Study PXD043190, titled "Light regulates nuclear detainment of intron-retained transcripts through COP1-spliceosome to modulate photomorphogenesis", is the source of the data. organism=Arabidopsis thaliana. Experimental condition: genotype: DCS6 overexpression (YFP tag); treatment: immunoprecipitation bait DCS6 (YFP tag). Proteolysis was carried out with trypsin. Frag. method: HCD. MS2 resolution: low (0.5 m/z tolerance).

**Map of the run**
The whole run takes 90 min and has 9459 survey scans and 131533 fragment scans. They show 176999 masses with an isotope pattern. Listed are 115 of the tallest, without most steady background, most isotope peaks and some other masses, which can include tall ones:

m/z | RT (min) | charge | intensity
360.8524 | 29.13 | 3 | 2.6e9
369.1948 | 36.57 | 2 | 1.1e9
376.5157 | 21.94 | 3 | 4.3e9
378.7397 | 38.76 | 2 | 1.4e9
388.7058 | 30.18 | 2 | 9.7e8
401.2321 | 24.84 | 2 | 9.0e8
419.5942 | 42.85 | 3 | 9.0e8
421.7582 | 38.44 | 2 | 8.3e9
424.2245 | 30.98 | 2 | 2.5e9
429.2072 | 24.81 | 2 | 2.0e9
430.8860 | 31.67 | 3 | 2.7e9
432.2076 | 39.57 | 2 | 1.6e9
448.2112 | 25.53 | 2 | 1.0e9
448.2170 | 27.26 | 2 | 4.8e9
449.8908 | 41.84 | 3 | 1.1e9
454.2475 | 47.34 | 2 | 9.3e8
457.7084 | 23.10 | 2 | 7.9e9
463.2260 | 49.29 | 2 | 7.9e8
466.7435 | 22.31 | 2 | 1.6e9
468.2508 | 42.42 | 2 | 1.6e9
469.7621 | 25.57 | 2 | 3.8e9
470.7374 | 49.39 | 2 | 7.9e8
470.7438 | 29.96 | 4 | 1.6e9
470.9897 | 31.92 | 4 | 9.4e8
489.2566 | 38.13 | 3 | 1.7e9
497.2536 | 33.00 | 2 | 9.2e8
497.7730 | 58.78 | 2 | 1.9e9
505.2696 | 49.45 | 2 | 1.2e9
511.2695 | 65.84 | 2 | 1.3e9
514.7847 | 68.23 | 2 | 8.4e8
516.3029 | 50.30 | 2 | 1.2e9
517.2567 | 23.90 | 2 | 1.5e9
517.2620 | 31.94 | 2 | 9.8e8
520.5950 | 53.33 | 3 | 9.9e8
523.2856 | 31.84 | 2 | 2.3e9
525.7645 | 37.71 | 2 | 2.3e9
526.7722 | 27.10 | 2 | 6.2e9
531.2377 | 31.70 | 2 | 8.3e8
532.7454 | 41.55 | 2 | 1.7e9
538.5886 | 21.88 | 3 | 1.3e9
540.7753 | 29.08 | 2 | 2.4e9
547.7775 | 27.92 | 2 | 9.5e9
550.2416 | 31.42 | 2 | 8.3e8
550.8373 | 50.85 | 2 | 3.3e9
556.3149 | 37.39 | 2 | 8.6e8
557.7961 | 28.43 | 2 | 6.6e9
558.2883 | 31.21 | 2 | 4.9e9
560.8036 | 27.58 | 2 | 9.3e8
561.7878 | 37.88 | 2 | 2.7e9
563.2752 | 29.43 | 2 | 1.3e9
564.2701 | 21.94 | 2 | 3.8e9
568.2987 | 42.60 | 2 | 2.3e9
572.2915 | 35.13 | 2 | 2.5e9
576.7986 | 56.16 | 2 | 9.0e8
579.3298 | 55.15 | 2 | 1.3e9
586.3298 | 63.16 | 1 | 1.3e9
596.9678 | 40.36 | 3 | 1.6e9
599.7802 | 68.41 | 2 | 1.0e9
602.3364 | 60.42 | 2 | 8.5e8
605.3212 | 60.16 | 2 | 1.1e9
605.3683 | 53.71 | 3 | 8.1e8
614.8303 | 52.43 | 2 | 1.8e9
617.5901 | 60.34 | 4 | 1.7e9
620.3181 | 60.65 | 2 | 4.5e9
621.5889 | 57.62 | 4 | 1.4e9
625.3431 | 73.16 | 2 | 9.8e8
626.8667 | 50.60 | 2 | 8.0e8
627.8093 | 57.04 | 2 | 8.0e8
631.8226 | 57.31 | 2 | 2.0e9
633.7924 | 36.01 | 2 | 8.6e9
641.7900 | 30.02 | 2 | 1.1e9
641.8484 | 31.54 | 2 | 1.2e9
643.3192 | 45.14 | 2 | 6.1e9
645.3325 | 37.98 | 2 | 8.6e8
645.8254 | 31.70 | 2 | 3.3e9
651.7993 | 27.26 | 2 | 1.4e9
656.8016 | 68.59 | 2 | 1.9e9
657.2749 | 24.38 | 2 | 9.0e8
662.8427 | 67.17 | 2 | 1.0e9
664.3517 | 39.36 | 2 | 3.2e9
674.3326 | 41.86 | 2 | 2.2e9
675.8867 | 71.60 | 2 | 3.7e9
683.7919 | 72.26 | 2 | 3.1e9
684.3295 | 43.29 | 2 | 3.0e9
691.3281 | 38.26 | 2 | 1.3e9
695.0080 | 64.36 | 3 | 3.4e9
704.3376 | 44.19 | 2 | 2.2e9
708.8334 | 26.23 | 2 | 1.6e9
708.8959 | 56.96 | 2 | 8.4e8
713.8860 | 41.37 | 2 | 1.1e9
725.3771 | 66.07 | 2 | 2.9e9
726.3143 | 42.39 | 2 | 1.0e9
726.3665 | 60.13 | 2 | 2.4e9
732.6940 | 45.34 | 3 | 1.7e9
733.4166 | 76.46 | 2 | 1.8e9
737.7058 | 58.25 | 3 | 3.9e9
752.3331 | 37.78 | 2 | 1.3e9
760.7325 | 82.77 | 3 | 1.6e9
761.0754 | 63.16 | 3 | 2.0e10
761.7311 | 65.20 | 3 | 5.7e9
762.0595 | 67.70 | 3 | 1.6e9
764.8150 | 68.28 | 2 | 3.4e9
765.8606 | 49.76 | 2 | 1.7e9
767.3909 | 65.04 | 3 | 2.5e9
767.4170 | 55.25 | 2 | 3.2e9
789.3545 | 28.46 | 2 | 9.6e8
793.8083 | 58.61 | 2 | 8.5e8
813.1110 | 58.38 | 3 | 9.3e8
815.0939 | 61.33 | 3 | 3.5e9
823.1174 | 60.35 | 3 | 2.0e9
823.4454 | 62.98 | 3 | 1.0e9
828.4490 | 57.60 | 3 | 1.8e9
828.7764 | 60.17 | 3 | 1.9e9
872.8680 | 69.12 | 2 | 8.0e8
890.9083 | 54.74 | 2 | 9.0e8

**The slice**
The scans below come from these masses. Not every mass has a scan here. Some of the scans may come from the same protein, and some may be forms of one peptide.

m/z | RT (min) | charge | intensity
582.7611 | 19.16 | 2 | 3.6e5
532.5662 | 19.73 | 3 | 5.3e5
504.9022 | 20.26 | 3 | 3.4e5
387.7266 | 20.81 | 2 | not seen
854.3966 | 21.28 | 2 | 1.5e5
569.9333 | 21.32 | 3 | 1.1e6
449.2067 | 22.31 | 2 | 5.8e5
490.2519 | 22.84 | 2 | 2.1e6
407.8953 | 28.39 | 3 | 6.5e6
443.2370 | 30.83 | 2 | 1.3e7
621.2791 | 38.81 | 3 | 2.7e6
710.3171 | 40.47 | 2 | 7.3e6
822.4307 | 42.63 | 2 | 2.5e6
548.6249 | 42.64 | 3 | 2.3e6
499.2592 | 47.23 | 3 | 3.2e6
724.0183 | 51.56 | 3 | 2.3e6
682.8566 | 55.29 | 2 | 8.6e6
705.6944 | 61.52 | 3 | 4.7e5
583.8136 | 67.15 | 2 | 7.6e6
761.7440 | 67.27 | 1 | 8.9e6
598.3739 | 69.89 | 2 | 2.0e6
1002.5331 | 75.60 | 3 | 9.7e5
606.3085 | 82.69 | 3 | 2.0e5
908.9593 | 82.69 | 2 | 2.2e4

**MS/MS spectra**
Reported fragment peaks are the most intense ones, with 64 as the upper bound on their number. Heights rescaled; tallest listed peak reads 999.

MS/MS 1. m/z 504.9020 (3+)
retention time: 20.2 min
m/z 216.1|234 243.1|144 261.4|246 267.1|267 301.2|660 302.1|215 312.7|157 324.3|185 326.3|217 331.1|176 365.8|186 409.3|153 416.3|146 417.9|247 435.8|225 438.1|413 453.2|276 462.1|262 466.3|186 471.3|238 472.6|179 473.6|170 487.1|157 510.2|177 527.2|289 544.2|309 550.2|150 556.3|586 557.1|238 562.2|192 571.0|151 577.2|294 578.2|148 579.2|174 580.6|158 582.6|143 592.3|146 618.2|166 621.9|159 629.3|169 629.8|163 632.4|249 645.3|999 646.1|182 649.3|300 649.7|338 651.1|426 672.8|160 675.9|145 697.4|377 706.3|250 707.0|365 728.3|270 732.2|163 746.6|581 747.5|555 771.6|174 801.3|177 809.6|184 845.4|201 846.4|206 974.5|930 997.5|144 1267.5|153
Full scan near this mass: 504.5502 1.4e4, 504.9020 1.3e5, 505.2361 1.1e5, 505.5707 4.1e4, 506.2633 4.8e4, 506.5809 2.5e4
Assigned peaks: y3 301.2, y4 416.3, y5 544.2, y6 645.3, y8 845.4, y9 974.5, y10^2 556.3, y12^2 649.7, y13^2 706.3, b2 216.1, y13-H2O^2 697.4, y6 isotope 646.1
Rank 1: TNGEHEVTTQDGPK 99%

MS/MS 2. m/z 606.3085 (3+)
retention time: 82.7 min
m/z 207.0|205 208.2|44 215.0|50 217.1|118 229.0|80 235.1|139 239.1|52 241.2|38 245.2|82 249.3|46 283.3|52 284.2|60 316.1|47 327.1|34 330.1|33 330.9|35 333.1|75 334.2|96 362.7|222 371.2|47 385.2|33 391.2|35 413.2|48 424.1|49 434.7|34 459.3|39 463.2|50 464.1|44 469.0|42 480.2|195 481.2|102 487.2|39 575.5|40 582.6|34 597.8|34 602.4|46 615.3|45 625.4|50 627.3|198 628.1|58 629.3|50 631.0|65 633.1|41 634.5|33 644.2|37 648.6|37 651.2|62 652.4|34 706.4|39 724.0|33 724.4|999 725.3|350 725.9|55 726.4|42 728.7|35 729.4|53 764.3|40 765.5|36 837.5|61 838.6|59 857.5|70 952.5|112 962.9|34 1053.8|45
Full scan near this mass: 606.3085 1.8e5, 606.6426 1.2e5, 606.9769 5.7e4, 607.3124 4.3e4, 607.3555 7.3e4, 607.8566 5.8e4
Assigned peaks: y4 480.2, y5 627.3, y6 724.4, y6^2 362.7, y7 837.5, y8 952.5, y11^2 634.5, b2 235.1, b3 334.2, b7 764.3, y2-NH3 245.2, y6-H2O 706.4, b2-H2O 217.1, a2 207.0, y6 isotope 725.3
Rank 1: SFVESTLTDLPFFASR 99%

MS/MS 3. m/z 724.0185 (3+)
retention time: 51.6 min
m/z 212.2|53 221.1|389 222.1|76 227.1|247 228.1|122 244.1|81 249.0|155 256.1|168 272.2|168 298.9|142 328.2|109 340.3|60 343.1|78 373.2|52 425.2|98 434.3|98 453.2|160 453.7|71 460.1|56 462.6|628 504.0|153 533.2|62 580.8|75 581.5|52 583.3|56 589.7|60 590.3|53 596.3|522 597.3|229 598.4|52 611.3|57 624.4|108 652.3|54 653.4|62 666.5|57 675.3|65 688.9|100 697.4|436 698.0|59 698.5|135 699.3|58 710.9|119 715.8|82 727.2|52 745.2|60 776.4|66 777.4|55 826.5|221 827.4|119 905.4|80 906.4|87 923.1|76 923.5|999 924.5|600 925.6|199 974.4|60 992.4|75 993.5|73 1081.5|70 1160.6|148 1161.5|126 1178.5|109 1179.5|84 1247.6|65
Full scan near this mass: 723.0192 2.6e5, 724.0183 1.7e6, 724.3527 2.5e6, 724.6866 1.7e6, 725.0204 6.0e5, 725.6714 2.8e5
Assigned peaks: y2 272.2, y5 596.3, y5^2 298.9, y6 697.4, y7 826.5, y8 923.5, y8^2 462.6, y10 1081.5, y11 1178.5, y11^2 589.7, y13^2 698.0, b2 249.0, b4 434.3, b5 533.2, b7 776.4, b9 992.4, y8-NH3 906.4, y11-H2O 1160.6, y11-H2O^2 580.8, y13-H2O^2 688.9, b9-H2O 974.4, a2 221.1, b12^2 or y12-H2O^2 624.4, y5 isotope 597.3, y7 isotope 827.4, y8 isotope 924.5, y11-H2O isotope 1161.5, y11 isotope 1179.5
Rank 1: TFGQVDQESPGTPETPNLPR 99%

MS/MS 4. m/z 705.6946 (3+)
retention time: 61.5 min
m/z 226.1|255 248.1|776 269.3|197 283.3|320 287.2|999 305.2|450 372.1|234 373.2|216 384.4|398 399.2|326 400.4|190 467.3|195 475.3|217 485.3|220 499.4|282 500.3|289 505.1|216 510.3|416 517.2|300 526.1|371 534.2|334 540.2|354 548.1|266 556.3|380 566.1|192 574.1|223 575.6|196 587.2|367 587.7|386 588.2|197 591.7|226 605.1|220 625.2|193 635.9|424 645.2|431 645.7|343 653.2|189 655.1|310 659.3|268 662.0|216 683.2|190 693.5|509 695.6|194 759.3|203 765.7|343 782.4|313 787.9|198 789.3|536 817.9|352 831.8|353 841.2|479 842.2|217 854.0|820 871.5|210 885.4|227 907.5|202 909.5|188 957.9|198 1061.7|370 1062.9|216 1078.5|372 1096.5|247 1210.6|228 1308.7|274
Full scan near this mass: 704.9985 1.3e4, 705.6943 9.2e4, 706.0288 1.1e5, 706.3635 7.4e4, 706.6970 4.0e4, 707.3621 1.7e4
Assigned peaks: y2 248.1, y3 305.2, b4 517.2, b5 574.1, b10 1096.5, b12 1308.7, b12^2 655.1, b13^2 683.2, b5-H2O 556.3, b6-H2O 653.2, y5 or b9^2 505.1
Rank 1: QSWDGPKPISIVGSTGSIGTQ 99%

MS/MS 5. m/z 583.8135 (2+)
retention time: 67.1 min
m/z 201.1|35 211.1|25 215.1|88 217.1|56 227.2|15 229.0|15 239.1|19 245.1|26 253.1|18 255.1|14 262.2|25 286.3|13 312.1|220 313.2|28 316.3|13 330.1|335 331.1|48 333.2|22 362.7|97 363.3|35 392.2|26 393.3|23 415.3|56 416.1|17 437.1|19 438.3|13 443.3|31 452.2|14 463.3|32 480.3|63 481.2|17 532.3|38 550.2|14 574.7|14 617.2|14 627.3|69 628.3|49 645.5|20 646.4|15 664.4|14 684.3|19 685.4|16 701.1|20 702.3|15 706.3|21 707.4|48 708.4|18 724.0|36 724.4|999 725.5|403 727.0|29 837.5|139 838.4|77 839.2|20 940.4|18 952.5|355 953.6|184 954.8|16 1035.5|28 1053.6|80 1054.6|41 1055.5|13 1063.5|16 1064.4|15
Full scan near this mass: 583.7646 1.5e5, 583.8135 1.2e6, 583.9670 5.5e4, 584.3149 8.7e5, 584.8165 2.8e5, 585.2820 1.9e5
Compared with scan 2, the neutral mass is about 650.29 Da lighter. The peaks in common include that scan's y4, y5, y6, y6^2, y7 and y8.
Assigned peaks: y2 262.2, y3 333.2, y4 480.3, y5 627.3, y6 724.4, y6^2 362.7, y7 837.5, y8 952.5, y9 1053.6, b2 215.1, b3 330.1, b4 443.3, y2-NH3 245.1, y4-NH3 463.3, y6-H2O 706.3, y6-NH3 707.4, y9-H2O 1035.5, b3-H2O 312.1, a4 415.3, y4 isotope 481.2, y6-NH3 isotope 708.4, y6 isotope 725.5, y7 isotope 838.4, y8 isotope 953.6, y9 isotope 1054.6
Rank 1: LTDLPFFASR 99%

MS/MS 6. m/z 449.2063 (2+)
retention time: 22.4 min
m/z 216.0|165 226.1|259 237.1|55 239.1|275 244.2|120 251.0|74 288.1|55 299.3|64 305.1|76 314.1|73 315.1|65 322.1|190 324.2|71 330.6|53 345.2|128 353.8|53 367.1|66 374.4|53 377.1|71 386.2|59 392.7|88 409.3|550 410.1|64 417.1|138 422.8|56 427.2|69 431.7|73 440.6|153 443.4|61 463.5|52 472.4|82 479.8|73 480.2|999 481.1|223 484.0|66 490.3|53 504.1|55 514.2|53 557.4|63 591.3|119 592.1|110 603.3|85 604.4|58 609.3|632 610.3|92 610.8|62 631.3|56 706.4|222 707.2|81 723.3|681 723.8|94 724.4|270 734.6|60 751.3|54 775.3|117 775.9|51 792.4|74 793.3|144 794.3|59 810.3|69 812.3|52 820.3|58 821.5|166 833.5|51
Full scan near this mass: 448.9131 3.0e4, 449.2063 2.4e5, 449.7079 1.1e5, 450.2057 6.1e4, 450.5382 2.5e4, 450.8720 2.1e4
Assigned peaks: y2 322.1, y3 409.3, y4 480.2, y5 609.3, y6 723.3, y7 810.3, y5-H2O 591.3, y7-H2O 792.4, y7-NH3 793.3, y6-NH3 or b7-NH3 706.4, y4 isotope 481.1, y5 isotope 610.3, y7-NH3 isotope 794.3
Rank 1: SSNEASFR 99%

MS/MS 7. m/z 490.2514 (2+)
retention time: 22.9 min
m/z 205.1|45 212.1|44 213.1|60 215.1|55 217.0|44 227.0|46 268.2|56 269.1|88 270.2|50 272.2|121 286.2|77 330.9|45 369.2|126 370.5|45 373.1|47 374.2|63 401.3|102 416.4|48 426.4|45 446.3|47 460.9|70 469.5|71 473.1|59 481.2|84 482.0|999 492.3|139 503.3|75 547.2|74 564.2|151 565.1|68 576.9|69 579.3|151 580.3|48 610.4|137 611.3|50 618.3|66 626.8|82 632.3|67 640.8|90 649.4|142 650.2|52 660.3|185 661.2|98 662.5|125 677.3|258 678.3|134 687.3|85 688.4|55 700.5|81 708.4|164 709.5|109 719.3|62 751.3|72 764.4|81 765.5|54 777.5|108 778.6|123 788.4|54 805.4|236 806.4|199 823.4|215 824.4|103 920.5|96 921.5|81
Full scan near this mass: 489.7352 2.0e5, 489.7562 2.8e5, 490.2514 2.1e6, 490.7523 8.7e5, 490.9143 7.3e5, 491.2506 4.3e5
Assigned peaks: y3 416.4, y4 579.3, y5 708.4, y6 823.4, b2 272.2, b3 401.3, b4 564.2, b5 677.3, b6 805.4, y2-NH3 286.2, b4-NH3 547.2, b5-NH3 660.3, b6-NH3 788.4, a3 373.1, a5 649.4, prec-H2O^2 481.2, b4 isotope 565.1, y4 isotope 580.3, b5-NH3 isotope 661.2, b5 isotope 678.3, y6 isotope 824.4
Rank 1: RDEYLQR 99%

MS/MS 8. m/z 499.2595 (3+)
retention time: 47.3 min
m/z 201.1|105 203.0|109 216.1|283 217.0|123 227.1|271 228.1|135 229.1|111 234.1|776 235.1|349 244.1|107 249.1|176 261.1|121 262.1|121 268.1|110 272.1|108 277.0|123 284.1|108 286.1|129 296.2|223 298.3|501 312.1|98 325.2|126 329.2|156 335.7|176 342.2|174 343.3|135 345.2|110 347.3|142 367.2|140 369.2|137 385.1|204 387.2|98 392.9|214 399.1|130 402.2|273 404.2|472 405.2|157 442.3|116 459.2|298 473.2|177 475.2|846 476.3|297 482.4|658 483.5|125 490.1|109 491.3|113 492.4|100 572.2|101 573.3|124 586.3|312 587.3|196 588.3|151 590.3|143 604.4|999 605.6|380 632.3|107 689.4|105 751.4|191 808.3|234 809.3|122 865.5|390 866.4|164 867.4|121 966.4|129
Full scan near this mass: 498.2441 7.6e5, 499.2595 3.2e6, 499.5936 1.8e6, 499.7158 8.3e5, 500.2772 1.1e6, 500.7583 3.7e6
Assigned peaks: y2 234.1, y3 347.3, y4 404.2, y12^2 604.4, b3 402.2, b4 459.2, b6 573.3, y2-H2O 216.1, y3-H2O 329.2, y4-NH3 387.2, a2 261.1, y4 isotope 405.2
Rank 1: [+42.0106]-MDLGGGMFLKGISK 65% or other 35%

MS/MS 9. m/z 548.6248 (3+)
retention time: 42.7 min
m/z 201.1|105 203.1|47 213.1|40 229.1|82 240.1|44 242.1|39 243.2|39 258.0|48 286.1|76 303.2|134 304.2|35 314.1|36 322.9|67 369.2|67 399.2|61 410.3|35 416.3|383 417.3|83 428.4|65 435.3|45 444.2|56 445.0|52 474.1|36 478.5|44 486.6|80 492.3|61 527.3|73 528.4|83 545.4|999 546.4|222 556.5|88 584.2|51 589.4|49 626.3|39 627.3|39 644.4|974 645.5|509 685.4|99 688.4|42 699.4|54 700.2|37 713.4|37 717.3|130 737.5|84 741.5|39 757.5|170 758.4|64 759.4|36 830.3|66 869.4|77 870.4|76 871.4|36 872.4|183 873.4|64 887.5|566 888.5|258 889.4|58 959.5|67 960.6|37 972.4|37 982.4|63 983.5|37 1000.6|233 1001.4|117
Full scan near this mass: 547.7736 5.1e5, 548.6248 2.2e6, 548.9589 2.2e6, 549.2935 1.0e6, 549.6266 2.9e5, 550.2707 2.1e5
Assigned peaks: y2 303.2, y3 416.3, y4 545.4, y5 644.4, y6 757.5, y7 872.4, y8 959.5, y12^2 737.5, b5 556.5, b6 685.4, b8 887.5, b9 1000.6, y4-H2O 527.3, b4-H2O 410.3, b8-H2O 869.4, a5 or y4-NH3 528.4, y3 isotope 417.3, y4 isotope 546.4, y5 isotope 645.5, y6 isotope 758.4, y7 isotope 873.4, b8 isotope 888.5, y8 isotope 960.6, b9 isotope 1001.4
Rank 1: GLKEQESDIVELQR 99%

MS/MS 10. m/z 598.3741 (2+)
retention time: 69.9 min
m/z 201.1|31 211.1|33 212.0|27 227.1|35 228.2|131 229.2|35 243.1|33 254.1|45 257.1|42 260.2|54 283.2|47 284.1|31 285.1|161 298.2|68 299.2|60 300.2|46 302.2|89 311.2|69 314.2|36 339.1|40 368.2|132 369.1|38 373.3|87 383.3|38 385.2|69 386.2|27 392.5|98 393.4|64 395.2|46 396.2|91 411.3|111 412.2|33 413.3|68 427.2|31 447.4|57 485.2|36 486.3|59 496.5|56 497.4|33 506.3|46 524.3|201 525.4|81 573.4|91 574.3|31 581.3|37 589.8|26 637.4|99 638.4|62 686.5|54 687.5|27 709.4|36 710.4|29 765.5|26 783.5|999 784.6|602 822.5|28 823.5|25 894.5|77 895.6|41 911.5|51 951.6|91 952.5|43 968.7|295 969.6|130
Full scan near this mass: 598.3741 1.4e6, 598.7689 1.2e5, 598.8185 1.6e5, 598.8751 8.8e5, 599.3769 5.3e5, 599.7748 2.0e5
Assigned peaks: y2 260.2, y3 373.3, y4 486.3, y5 573.4, y6 686.5, y7 783.5, y7^2 392.5, y8 911.5, y9 968.7, b3 228.2, b4 285.1, b5 413.3, b9 823.5, y2-NH3 243.1, y7-H2O 765.5, y9-NH3 951.6, b5-H2O 395.2, b5-NH3 396.2, a4 257.1, a5 385.2, y5 isotope 574.3, y6 isotope 687.5, y7 isotope 784.6, y9-NH3 isotope 952.5, y9 isotope 969.6
Rank 1: GGIGQPLSLLIK 99%

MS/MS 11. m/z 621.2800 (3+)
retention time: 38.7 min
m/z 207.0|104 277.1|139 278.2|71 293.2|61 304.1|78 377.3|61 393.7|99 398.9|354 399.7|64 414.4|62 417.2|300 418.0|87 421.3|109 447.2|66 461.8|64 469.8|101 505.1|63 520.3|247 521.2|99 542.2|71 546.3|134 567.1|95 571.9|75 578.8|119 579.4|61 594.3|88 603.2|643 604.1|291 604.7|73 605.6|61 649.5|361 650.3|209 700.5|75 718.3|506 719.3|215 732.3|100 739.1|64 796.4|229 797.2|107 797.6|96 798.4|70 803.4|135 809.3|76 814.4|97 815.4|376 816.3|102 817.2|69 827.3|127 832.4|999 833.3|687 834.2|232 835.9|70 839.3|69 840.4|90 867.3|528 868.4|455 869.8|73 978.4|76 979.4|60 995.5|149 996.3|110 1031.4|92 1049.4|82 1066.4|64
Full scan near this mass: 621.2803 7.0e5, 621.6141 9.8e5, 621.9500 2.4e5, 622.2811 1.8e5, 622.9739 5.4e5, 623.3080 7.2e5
Assigned peaks: y2 304.1, y3 417.2, y4 546.3, y5 603.2, y6 718.3, y7 832.4, y8 995.5, y9 1066.4, b3 421.3, b4 520.3, b5 649.5, b6 796.4, b6^2 398.9, y7-NH3 815.4, y8-NH3 978.4, b7 or y14^2 867.3, y3 isotope 418.0, b4 isotope 521.2, y5 isotope 604.1, y6 isotope 719.3, y7-NH3 isotope 816.3, y7 isotope 833.3, y8-NH3 isotope 979.4, y8 isotope 996.3
Rank 1: KYEVEM[+15.9949]AYNDGELER 99%

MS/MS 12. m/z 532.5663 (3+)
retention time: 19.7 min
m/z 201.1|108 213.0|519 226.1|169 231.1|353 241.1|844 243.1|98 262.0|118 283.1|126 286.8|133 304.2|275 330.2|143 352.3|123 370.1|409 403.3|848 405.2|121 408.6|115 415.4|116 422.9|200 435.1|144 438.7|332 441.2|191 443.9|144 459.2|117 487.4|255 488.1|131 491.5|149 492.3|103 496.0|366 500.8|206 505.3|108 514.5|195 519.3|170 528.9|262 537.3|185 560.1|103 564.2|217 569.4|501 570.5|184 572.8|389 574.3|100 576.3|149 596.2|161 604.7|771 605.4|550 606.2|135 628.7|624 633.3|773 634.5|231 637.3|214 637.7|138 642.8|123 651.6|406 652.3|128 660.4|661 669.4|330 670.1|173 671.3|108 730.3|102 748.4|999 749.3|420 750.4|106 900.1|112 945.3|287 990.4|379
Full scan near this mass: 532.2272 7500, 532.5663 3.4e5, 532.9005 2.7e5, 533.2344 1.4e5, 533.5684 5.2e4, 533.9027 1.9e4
Assigned peaks: y2 304.2, y3 403.3, y5 633.3, y6 748.4, y7^2 438.7, y8 990.4, y8^2 496.0, y9^2 569.4, y10^2 604.7, y11^2 669.4, b4 459.2, b5 606.2, b2-H2O 241.1, b3-H2O 370.1, b4-H2O 441.2, b11-H2O^2 637.7, a2 231.1, y5 isotope 634.5, y6 isotope 749.3
Rank 1: EEEAM[+15.9949]NKDTEVER 99%

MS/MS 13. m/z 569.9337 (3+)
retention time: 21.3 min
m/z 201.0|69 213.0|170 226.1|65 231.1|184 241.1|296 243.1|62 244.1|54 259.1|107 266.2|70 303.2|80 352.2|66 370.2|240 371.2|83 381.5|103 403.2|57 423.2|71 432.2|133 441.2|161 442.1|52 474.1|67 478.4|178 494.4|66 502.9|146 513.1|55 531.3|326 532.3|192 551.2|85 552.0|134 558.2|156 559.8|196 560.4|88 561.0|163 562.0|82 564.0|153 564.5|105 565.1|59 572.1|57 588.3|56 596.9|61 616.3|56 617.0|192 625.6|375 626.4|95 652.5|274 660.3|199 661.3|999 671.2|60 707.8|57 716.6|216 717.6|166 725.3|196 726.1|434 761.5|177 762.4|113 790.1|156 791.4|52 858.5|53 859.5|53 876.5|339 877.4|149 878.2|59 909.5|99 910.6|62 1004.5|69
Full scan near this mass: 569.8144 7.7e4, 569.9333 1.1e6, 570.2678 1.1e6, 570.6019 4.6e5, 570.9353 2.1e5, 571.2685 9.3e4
Assigned peaks: y2 303.2, y3 432.2, y4 531.3, y4^2 266.2, y5 660.3, y6 761.5, y7 876.5, y8 1004.5, y8^2 502.9, y9^2 559.8, y10^2 625.6, y11^2 661.3, y12^2 725.3, y13^2 790.1, b2 259.1, b8^2 474.1, y7-H2O 858.5, b2-H2O 241.1, b3-H2O 370.2, b5-H2O 572.1, a2 231.1, b4-H2O or y11^3 441.2, prec-H2O^3 564.0, b3-H2O isotope 371.2, y6 isotope 762.4, y7 isotope 877.4
Rank 1: EEEAMNKDTEVERK 99%

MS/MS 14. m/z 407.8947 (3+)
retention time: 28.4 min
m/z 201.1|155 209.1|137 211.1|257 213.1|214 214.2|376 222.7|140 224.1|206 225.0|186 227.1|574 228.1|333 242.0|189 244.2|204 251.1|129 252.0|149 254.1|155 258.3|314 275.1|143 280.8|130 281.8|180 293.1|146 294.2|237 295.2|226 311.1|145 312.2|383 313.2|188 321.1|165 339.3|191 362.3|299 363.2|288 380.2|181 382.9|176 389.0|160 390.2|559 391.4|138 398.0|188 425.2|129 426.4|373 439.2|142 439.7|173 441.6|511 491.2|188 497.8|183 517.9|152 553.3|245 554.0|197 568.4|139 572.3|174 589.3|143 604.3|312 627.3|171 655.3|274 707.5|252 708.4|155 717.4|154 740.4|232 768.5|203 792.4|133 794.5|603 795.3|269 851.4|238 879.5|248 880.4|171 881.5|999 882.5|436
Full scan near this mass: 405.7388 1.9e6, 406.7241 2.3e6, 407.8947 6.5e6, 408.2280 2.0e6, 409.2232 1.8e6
Assigned peaks: y2 227.1, y7 707.5, y8 794.5, y8^2 398.0, y9 881.5, y9^2 441.6, y10^2 497.8, b5^2 258.3, b6 572.3, y2-H2O 209.1, b2-NH3 211.1, y8 isotope 795.3, y9 isotope 882.5
Rank 1: VQLSSGARPVHA 99%

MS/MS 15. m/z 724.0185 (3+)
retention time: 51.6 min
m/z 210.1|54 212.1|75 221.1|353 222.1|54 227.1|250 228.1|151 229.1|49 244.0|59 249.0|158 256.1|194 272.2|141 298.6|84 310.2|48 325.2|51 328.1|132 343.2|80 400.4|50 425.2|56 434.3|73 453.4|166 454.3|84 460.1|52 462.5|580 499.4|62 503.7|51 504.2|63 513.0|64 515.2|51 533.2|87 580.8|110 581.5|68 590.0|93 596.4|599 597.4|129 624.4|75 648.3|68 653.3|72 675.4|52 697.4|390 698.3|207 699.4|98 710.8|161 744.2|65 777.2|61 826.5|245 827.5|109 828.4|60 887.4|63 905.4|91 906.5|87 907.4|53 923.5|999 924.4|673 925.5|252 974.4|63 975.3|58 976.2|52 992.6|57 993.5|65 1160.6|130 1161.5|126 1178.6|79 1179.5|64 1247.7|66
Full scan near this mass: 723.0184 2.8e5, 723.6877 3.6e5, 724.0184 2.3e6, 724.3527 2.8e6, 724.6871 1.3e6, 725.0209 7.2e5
Same precursor as scan 3 and at about the same time. Recurring here: scan 3's y5, y5^2, y6, y7, y8, y8^2, y11 and y11^2.
Assigned peaks: y2 272.2, y4 499.4, y5 596.4, y5^2 298.6, y6 697.4, y7 826.5, y8 923.5, y8^2 462.5, y11 1178.6, y11^2 590.0, b2 249.0, b4 434.3, b5 533.2, b6 648.3, b8 905.4, y11-H2O 1160.6, y11-H2O^2 580.8, b5-H2O 515.2, b8-H2O 887.4, b9-H2O 974.4, a2 221.1, b8^2 or y8-H2O^2 453.4, y5 isotope 597.4, y6 isotope 698.3, y7 isotope 827.5, y8 isotope 924.4, y11 isotope 1179.5
Rank 1: TFGQVDQESPGTPETPNLPR 99%

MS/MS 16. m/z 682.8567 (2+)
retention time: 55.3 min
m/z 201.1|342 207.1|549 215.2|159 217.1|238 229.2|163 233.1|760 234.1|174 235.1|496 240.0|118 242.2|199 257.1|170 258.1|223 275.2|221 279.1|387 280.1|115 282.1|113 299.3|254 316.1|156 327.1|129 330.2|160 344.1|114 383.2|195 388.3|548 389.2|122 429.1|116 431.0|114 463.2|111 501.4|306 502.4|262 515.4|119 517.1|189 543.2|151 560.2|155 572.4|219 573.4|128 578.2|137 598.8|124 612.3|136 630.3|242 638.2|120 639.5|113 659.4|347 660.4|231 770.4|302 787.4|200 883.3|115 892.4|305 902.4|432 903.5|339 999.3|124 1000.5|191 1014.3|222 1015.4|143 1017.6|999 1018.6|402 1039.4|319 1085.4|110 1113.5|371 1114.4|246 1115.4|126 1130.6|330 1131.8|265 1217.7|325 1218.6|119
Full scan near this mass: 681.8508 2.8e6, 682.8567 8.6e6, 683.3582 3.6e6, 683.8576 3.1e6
Assigned peaks: y2 275.2, y3 388.3, y4 501.4, y5 572.4, y6 659.4, y7 787.4, y8 902.4, y9 1017.6, y10 1130.6, y11 1217.7, b2 235.1, b4 463.2, b5 578.2, y2-H2O 257.1, y2-NH3 258.1, y9-NH3 1000.5, b2-H2O 217.1, b3-H2O 330.2, b5-H2O 560.2, a2 207.1, y3 isotope 389.2, y9 isotope 1018.6
Rank 1: FSLDDQSAILQK 99%

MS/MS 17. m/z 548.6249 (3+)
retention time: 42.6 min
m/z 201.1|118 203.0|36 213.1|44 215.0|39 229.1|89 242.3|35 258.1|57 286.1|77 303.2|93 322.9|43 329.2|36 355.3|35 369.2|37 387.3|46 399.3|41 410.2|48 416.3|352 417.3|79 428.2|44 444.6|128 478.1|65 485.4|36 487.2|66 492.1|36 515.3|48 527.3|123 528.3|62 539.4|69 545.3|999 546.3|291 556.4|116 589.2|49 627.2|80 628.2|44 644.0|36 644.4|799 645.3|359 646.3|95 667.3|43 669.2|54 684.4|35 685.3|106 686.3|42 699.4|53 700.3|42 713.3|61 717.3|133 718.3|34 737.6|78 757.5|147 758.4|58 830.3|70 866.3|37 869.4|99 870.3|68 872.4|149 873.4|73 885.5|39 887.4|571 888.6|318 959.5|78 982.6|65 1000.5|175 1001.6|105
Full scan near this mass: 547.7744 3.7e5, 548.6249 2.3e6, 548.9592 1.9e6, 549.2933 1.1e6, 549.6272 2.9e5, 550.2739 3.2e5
The same precursor as scan 9 and at about the same time. Recurring here: scan 9's y2, y3, y4, y5, y6, y7, y8 and y12^2.
Assigned peaks: y2 303.2, y3 416.3, y4 545.3, y5 644.4, y6 757.5, y7 872.4, y8 959.5, y12^2 737.6, b4 428.2, b5 556.4, b6 685.3, b8 887.4, b8^2 444.6, b9 1000.5, y4-H2O 527.3, b6-H2O 667.3, b8-H2O 869.4, y3 isotope 417.3, y4 isotope 546.3, y5 isotope 645.3, b6 isotope 686.3, y6 isotope 758.4, b8-H2O isotope 870.3, y7 isotope 873.4, b8 isotope 888.6, b9 isotope 1001.6
Rank 1: GLKEQESDIVELQR 99%

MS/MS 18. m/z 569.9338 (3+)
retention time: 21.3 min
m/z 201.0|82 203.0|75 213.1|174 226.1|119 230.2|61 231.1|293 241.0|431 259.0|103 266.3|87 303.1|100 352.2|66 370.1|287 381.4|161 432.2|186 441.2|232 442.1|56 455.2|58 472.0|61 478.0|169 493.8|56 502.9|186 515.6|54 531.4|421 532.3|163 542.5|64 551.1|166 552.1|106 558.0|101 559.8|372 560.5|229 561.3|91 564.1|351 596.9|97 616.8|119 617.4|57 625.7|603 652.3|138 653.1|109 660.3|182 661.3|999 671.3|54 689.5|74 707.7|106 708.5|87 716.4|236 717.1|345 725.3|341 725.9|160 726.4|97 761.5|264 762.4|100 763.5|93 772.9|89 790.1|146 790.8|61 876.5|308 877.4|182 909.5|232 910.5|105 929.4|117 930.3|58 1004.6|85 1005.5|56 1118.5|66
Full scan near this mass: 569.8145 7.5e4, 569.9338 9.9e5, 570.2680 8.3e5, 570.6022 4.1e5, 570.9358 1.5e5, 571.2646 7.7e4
Same precursor as scan 13 and at about the same time. Shared peaks include scan 13's y7, y8, y8^2, y9^2, y10^2, y11^2, y12^2 and y13^2.
Assigned peaks: y2 303.1, y3 432.2, y4 531.4, y4^2 266.3, y5 660.3, y6 761.5, y6^2 381.4, y7 876.5, y8 1004.6, y8^2 502.9, y9 1118.5, y9^2 559.8, y10^2 625.7, y11^2 661.3, y12^2 725.3, y13^2 790.1, b2 259.0, b4^2 230.2, y8-H2O^2 493.8, y12-H2O^2 716.4, b2-H2O 241.0, b3-H2O 370.1, b8-H2O 929.4, a2 231.1, b4-H2O or y11^3 441.2, prec-H2O^3 564.1, y4 isotope 532.3, y6 isotope 762.4, y7 isotope 877.4, y8 isotope 1005.5
Rank 1: EEEAMNKDTEVERK 99%

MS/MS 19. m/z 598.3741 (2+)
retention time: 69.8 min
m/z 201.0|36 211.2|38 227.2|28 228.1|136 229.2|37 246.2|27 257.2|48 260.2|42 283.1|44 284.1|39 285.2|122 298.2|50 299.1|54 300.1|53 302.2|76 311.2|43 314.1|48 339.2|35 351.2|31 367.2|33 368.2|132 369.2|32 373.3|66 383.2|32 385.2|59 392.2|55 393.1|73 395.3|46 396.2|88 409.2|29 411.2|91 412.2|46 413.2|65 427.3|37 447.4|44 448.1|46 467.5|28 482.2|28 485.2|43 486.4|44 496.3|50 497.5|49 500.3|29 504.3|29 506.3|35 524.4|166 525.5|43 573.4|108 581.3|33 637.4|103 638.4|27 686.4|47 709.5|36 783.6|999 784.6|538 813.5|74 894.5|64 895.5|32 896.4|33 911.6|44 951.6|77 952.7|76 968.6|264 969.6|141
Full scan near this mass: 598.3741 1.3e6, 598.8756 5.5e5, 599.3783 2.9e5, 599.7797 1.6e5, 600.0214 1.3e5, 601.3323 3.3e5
The same precursor as scan 10 and at about the same time. Recurring here: scan 10's y2, y3, y4, y5, y6, y7, y8 and y9.
Assigned peaks: y2 260.2, y3 373.3, y4 486.4, y5 573.4, y6 686.4, y7 783.6, y8 911.6, y9 968.6, b3 228.1, b4 285.2, b5 413.2, y8-NH3 894.5, y9-NH3 951.6, b5-H2O 395.3, b5-NH3 396.2, a4 257.2, a5 385.2, y7 isotope 784.6, y8-NH3 isotope 895.5, y9 isotope 969.6
Rank 1: GGIGQPLSLLIK 99%

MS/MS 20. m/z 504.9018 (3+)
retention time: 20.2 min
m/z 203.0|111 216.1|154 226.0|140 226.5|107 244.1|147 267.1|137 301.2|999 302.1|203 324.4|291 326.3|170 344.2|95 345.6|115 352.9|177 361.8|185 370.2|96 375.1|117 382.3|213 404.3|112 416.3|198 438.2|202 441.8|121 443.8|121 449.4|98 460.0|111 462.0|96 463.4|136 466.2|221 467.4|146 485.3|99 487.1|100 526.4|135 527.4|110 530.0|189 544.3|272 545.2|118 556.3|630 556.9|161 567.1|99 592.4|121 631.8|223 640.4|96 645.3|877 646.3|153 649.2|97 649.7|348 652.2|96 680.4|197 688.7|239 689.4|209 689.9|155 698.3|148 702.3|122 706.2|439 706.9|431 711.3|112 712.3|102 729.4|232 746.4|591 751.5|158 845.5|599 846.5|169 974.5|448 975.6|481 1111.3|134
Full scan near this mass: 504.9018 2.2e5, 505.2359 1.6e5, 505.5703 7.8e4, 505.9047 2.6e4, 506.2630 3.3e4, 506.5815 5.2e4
The same precursor as scan 1 and at about the same time. Shared peaks include that scan's y4, y5, y6, y8, y9, y10^2, y12^2 and y13^2.
Assigned peaks: y2 244.1, y3 301.2, y4 416.3, y5 544.3, y6 645.3, y7 746.4, y8 845.5, y9 974.5, y10^2 556.3, y12^2 649.7, y13^2 706.2, b2 216.1, b9^2 485.3, y7-NH3 729.4, y5 isotope 545.2, y6 isotope 646.3, y8 isotope 846.5
Rank 1: TNGEHEVTTQDGPK 99%

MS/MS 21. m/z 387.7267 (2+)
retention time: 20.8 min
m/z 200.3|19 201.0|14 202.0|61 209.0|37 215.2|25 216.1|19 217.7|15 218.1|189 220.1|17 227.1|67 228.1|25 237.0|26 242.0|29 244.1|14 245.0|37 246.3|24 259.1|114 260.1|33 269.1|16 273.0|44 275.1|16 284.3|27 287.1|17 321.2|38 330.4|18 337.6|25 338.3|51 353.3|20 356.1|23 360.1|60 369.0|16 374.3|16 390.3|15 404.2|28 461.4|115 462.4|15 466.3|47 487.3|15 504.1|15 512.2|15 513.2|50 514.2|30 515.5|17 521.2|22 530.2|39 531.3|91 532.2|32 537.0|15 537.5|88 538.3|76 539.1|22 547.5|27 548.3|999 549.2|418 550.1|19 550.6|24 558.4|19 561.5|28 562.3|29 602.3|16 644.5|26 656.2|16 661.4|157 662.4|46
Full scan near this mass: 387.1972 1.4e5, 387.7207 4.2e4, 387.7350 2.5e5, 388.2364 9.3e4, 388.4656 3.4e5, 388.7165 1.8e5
Assigned peaks: y4 404.2, y5 461.4, y6 548.3, y7 661.4, b2 227.1, y2-NH3 259.1, y6-NH3 531.3, y5 isotope 462.4, y6-NH3 isotope 532.2, y6 isotope 549.2, y7 isotope 662.4
Rank 1: IISGGATR 95%

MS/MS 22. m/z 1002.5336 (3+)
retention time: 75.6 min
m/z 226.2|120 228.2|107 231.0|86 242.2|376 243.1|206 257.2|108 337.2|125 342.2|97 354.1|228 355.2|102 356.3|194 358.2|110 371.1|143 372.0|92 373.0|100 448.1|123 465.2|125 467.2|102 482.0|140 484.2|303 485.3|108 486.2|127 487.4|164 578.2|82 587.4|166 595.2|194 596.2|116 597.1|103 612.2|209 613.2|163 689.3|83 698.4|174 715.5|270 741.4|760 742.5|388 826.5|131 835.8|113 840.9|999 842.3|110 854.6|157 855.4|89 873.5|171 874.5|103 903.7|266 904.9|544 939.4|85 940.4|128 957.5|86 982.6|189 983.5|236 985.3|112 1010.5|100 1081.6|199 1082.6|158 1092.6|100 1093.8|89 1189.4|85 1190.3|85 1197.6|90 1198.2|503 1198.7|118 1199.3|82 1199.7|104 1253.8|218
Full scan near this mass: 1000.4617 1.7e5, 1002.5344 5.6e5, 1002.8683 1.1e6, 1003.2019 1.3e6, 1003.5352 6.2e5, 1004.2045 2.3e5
Assigned peaks: y6 741.4, y7 854.6, y8 982.6, y9 1081.6, y14^2 840.9, y15^2 904.9, y18^2 1092.6, y20^2 1198.2, b2 242.2, b3 356.3, b4 484.2, b5 612.2, b10 1198.7, b4-NH3 467.2, b5-NH3 595.2, b4 isotope 485.3, y6 isotope 742.5, y7 isotope 855.4, y9 isotope 1082.6
Rank 1: [+42.0106]-AQNQQPIFQTKPPEQFVQIPINIER 90%

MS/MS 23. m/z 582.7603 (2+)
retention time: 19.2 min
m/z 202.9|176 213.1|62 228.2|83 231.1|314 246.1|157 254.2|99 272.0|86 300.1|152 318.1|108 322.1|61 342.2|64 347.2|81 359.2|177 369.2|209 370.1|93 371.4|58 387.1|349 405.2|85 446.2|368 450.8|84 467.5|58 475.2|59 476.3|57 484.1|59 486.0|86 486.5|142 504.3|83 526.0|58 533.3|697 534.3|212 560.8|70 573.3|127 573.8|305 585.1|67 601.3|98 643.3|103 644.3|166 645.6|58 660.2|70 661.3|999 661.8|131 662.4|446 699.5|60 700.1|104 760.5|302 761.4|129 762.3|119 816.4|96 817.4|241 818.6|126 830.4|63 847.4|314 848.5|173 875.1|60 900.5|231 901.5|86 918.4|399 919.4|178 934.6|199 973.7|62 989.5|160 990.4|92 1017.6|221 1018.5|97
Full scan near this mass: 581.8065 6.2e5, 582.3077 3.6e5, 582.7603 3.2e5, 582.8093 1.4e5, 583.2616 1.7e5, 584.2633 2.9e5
Assigned peaks: y3 359.2, y4 446.2, y5 533.3, y6 661.3, y7 760.5, y8 847.4, y9 934.6, b2 231.1, b3 318.1, b4 405.2, b5 504.3, y3-NH3 342.2, y6-NH3 644.3, y8-NH3 830.4, b2-H2O 213.1, b3-H2O 300.1, b4-H2O 387.1, prec-H2O^2 573.8, y5 isotope 534.3, y7 isotope 761.4, y8 isotope 848.5
Rank 1: DDSSVQSSPSR 99%

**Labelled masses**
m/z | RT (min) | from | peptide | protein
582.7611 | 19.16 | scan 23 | DDSSVQSSPSR | CHUP1
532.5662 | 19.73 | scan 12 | EEEAM[+15.9949]NKDTEVER | CHUP1
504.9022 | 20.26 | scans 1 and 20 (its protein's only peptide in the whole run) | TNGEHEVTTQDGPK | At5g15810 (rests on one peptide)
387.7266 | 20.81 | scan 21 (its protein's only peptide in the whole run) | IISGGATR | hypothetical protein (A0A7G2F972) (rests on one peptide)
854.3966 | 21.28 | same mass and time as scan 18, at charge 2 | EEEAMNKDTEVERK | CHUP1
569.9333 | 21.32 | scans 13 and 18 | EEEAMNKDTEVERK | CHUP1
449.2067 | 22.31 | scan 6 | SSNEASFR | XPO1
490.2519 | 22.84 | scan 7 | RDEYLQR | XPO1
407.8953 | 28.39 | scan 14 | VQLSSGARPVHA | DXR
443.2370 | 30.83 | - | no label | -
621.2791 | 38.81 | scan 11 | KYEVEM[+15.9949]AYNDGELER | CHUP1
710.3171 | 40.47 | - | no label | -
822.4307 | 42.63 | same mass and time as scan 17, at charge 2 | GLKEQESDIVELQR | CHUP1
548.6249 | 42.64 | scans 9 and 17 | GLKEQESDIVELQR | CHUP1
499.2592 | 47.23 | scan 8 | [+42.0106]-MDLGGGMFLKGISK (uncertain) | hypothetical protein (A0A7G2E0N8), if the peptide is right
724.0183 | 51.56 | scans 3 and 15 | TFGQVDQESPGTPETPNLPR | CHUP1
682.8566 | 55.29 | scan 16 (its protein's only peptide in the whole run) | FSLDDQSAILQK | hypothetical protein (A0A7G2ENS5) (rests on one peptide)
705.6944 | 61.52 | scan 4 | QSWDGPKPISIVGSTGSIGTQ | DXR
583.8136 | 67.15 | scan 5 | LTDLPFFASR | At3g47520
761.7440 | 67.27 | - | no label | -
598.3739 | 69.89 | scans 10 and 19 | GGIGQPLSLLIK | At3g47520
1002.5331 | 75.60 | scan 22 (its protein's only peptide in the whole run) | [+42.0106]-AQNQQPIFQTKPPEQFVQIPINIER | PUP14 (rests on one peptide)
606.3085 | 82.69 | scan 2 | SFVESTLTDLPFFASR | At3g47520
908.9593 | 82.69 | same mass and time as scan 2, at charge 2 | SFVESTLTDLPFFASR | At3g47520

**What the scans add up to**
- Scans 2, 5, 10 and 19: 3 peptides of Malate dehydrogenase, chloroplastic (At3g47520, Q9SN86). These scans cover residues 92-103 and 334-349 of its 403 residues.
- Scans 3, 9, 11, 12, 13, 15, 17, 18 and 23: 6 peptides of Protein CHUP1, chloroplastic (CHUP1, Q9LI74). These scans cover residues 119-133, 157-170, 249-262, 456-466 and 503-522 of its 1004 residues.
- Scans 4 and 14: 2 peptides of 1-deoxy-D-xylulose 5-phosphate reductoisomerase, chloroplastic (DXR, Q9XFS9). These scans cover residues 75-95 and 466-477 of its 477 residues.
- Scans 6 and 7: 2 peptides of Protein EXPORTIN 1A (XPO1, Q9SMV6). These scans cover residues 105-112 and 653-659 of its 1075 residues.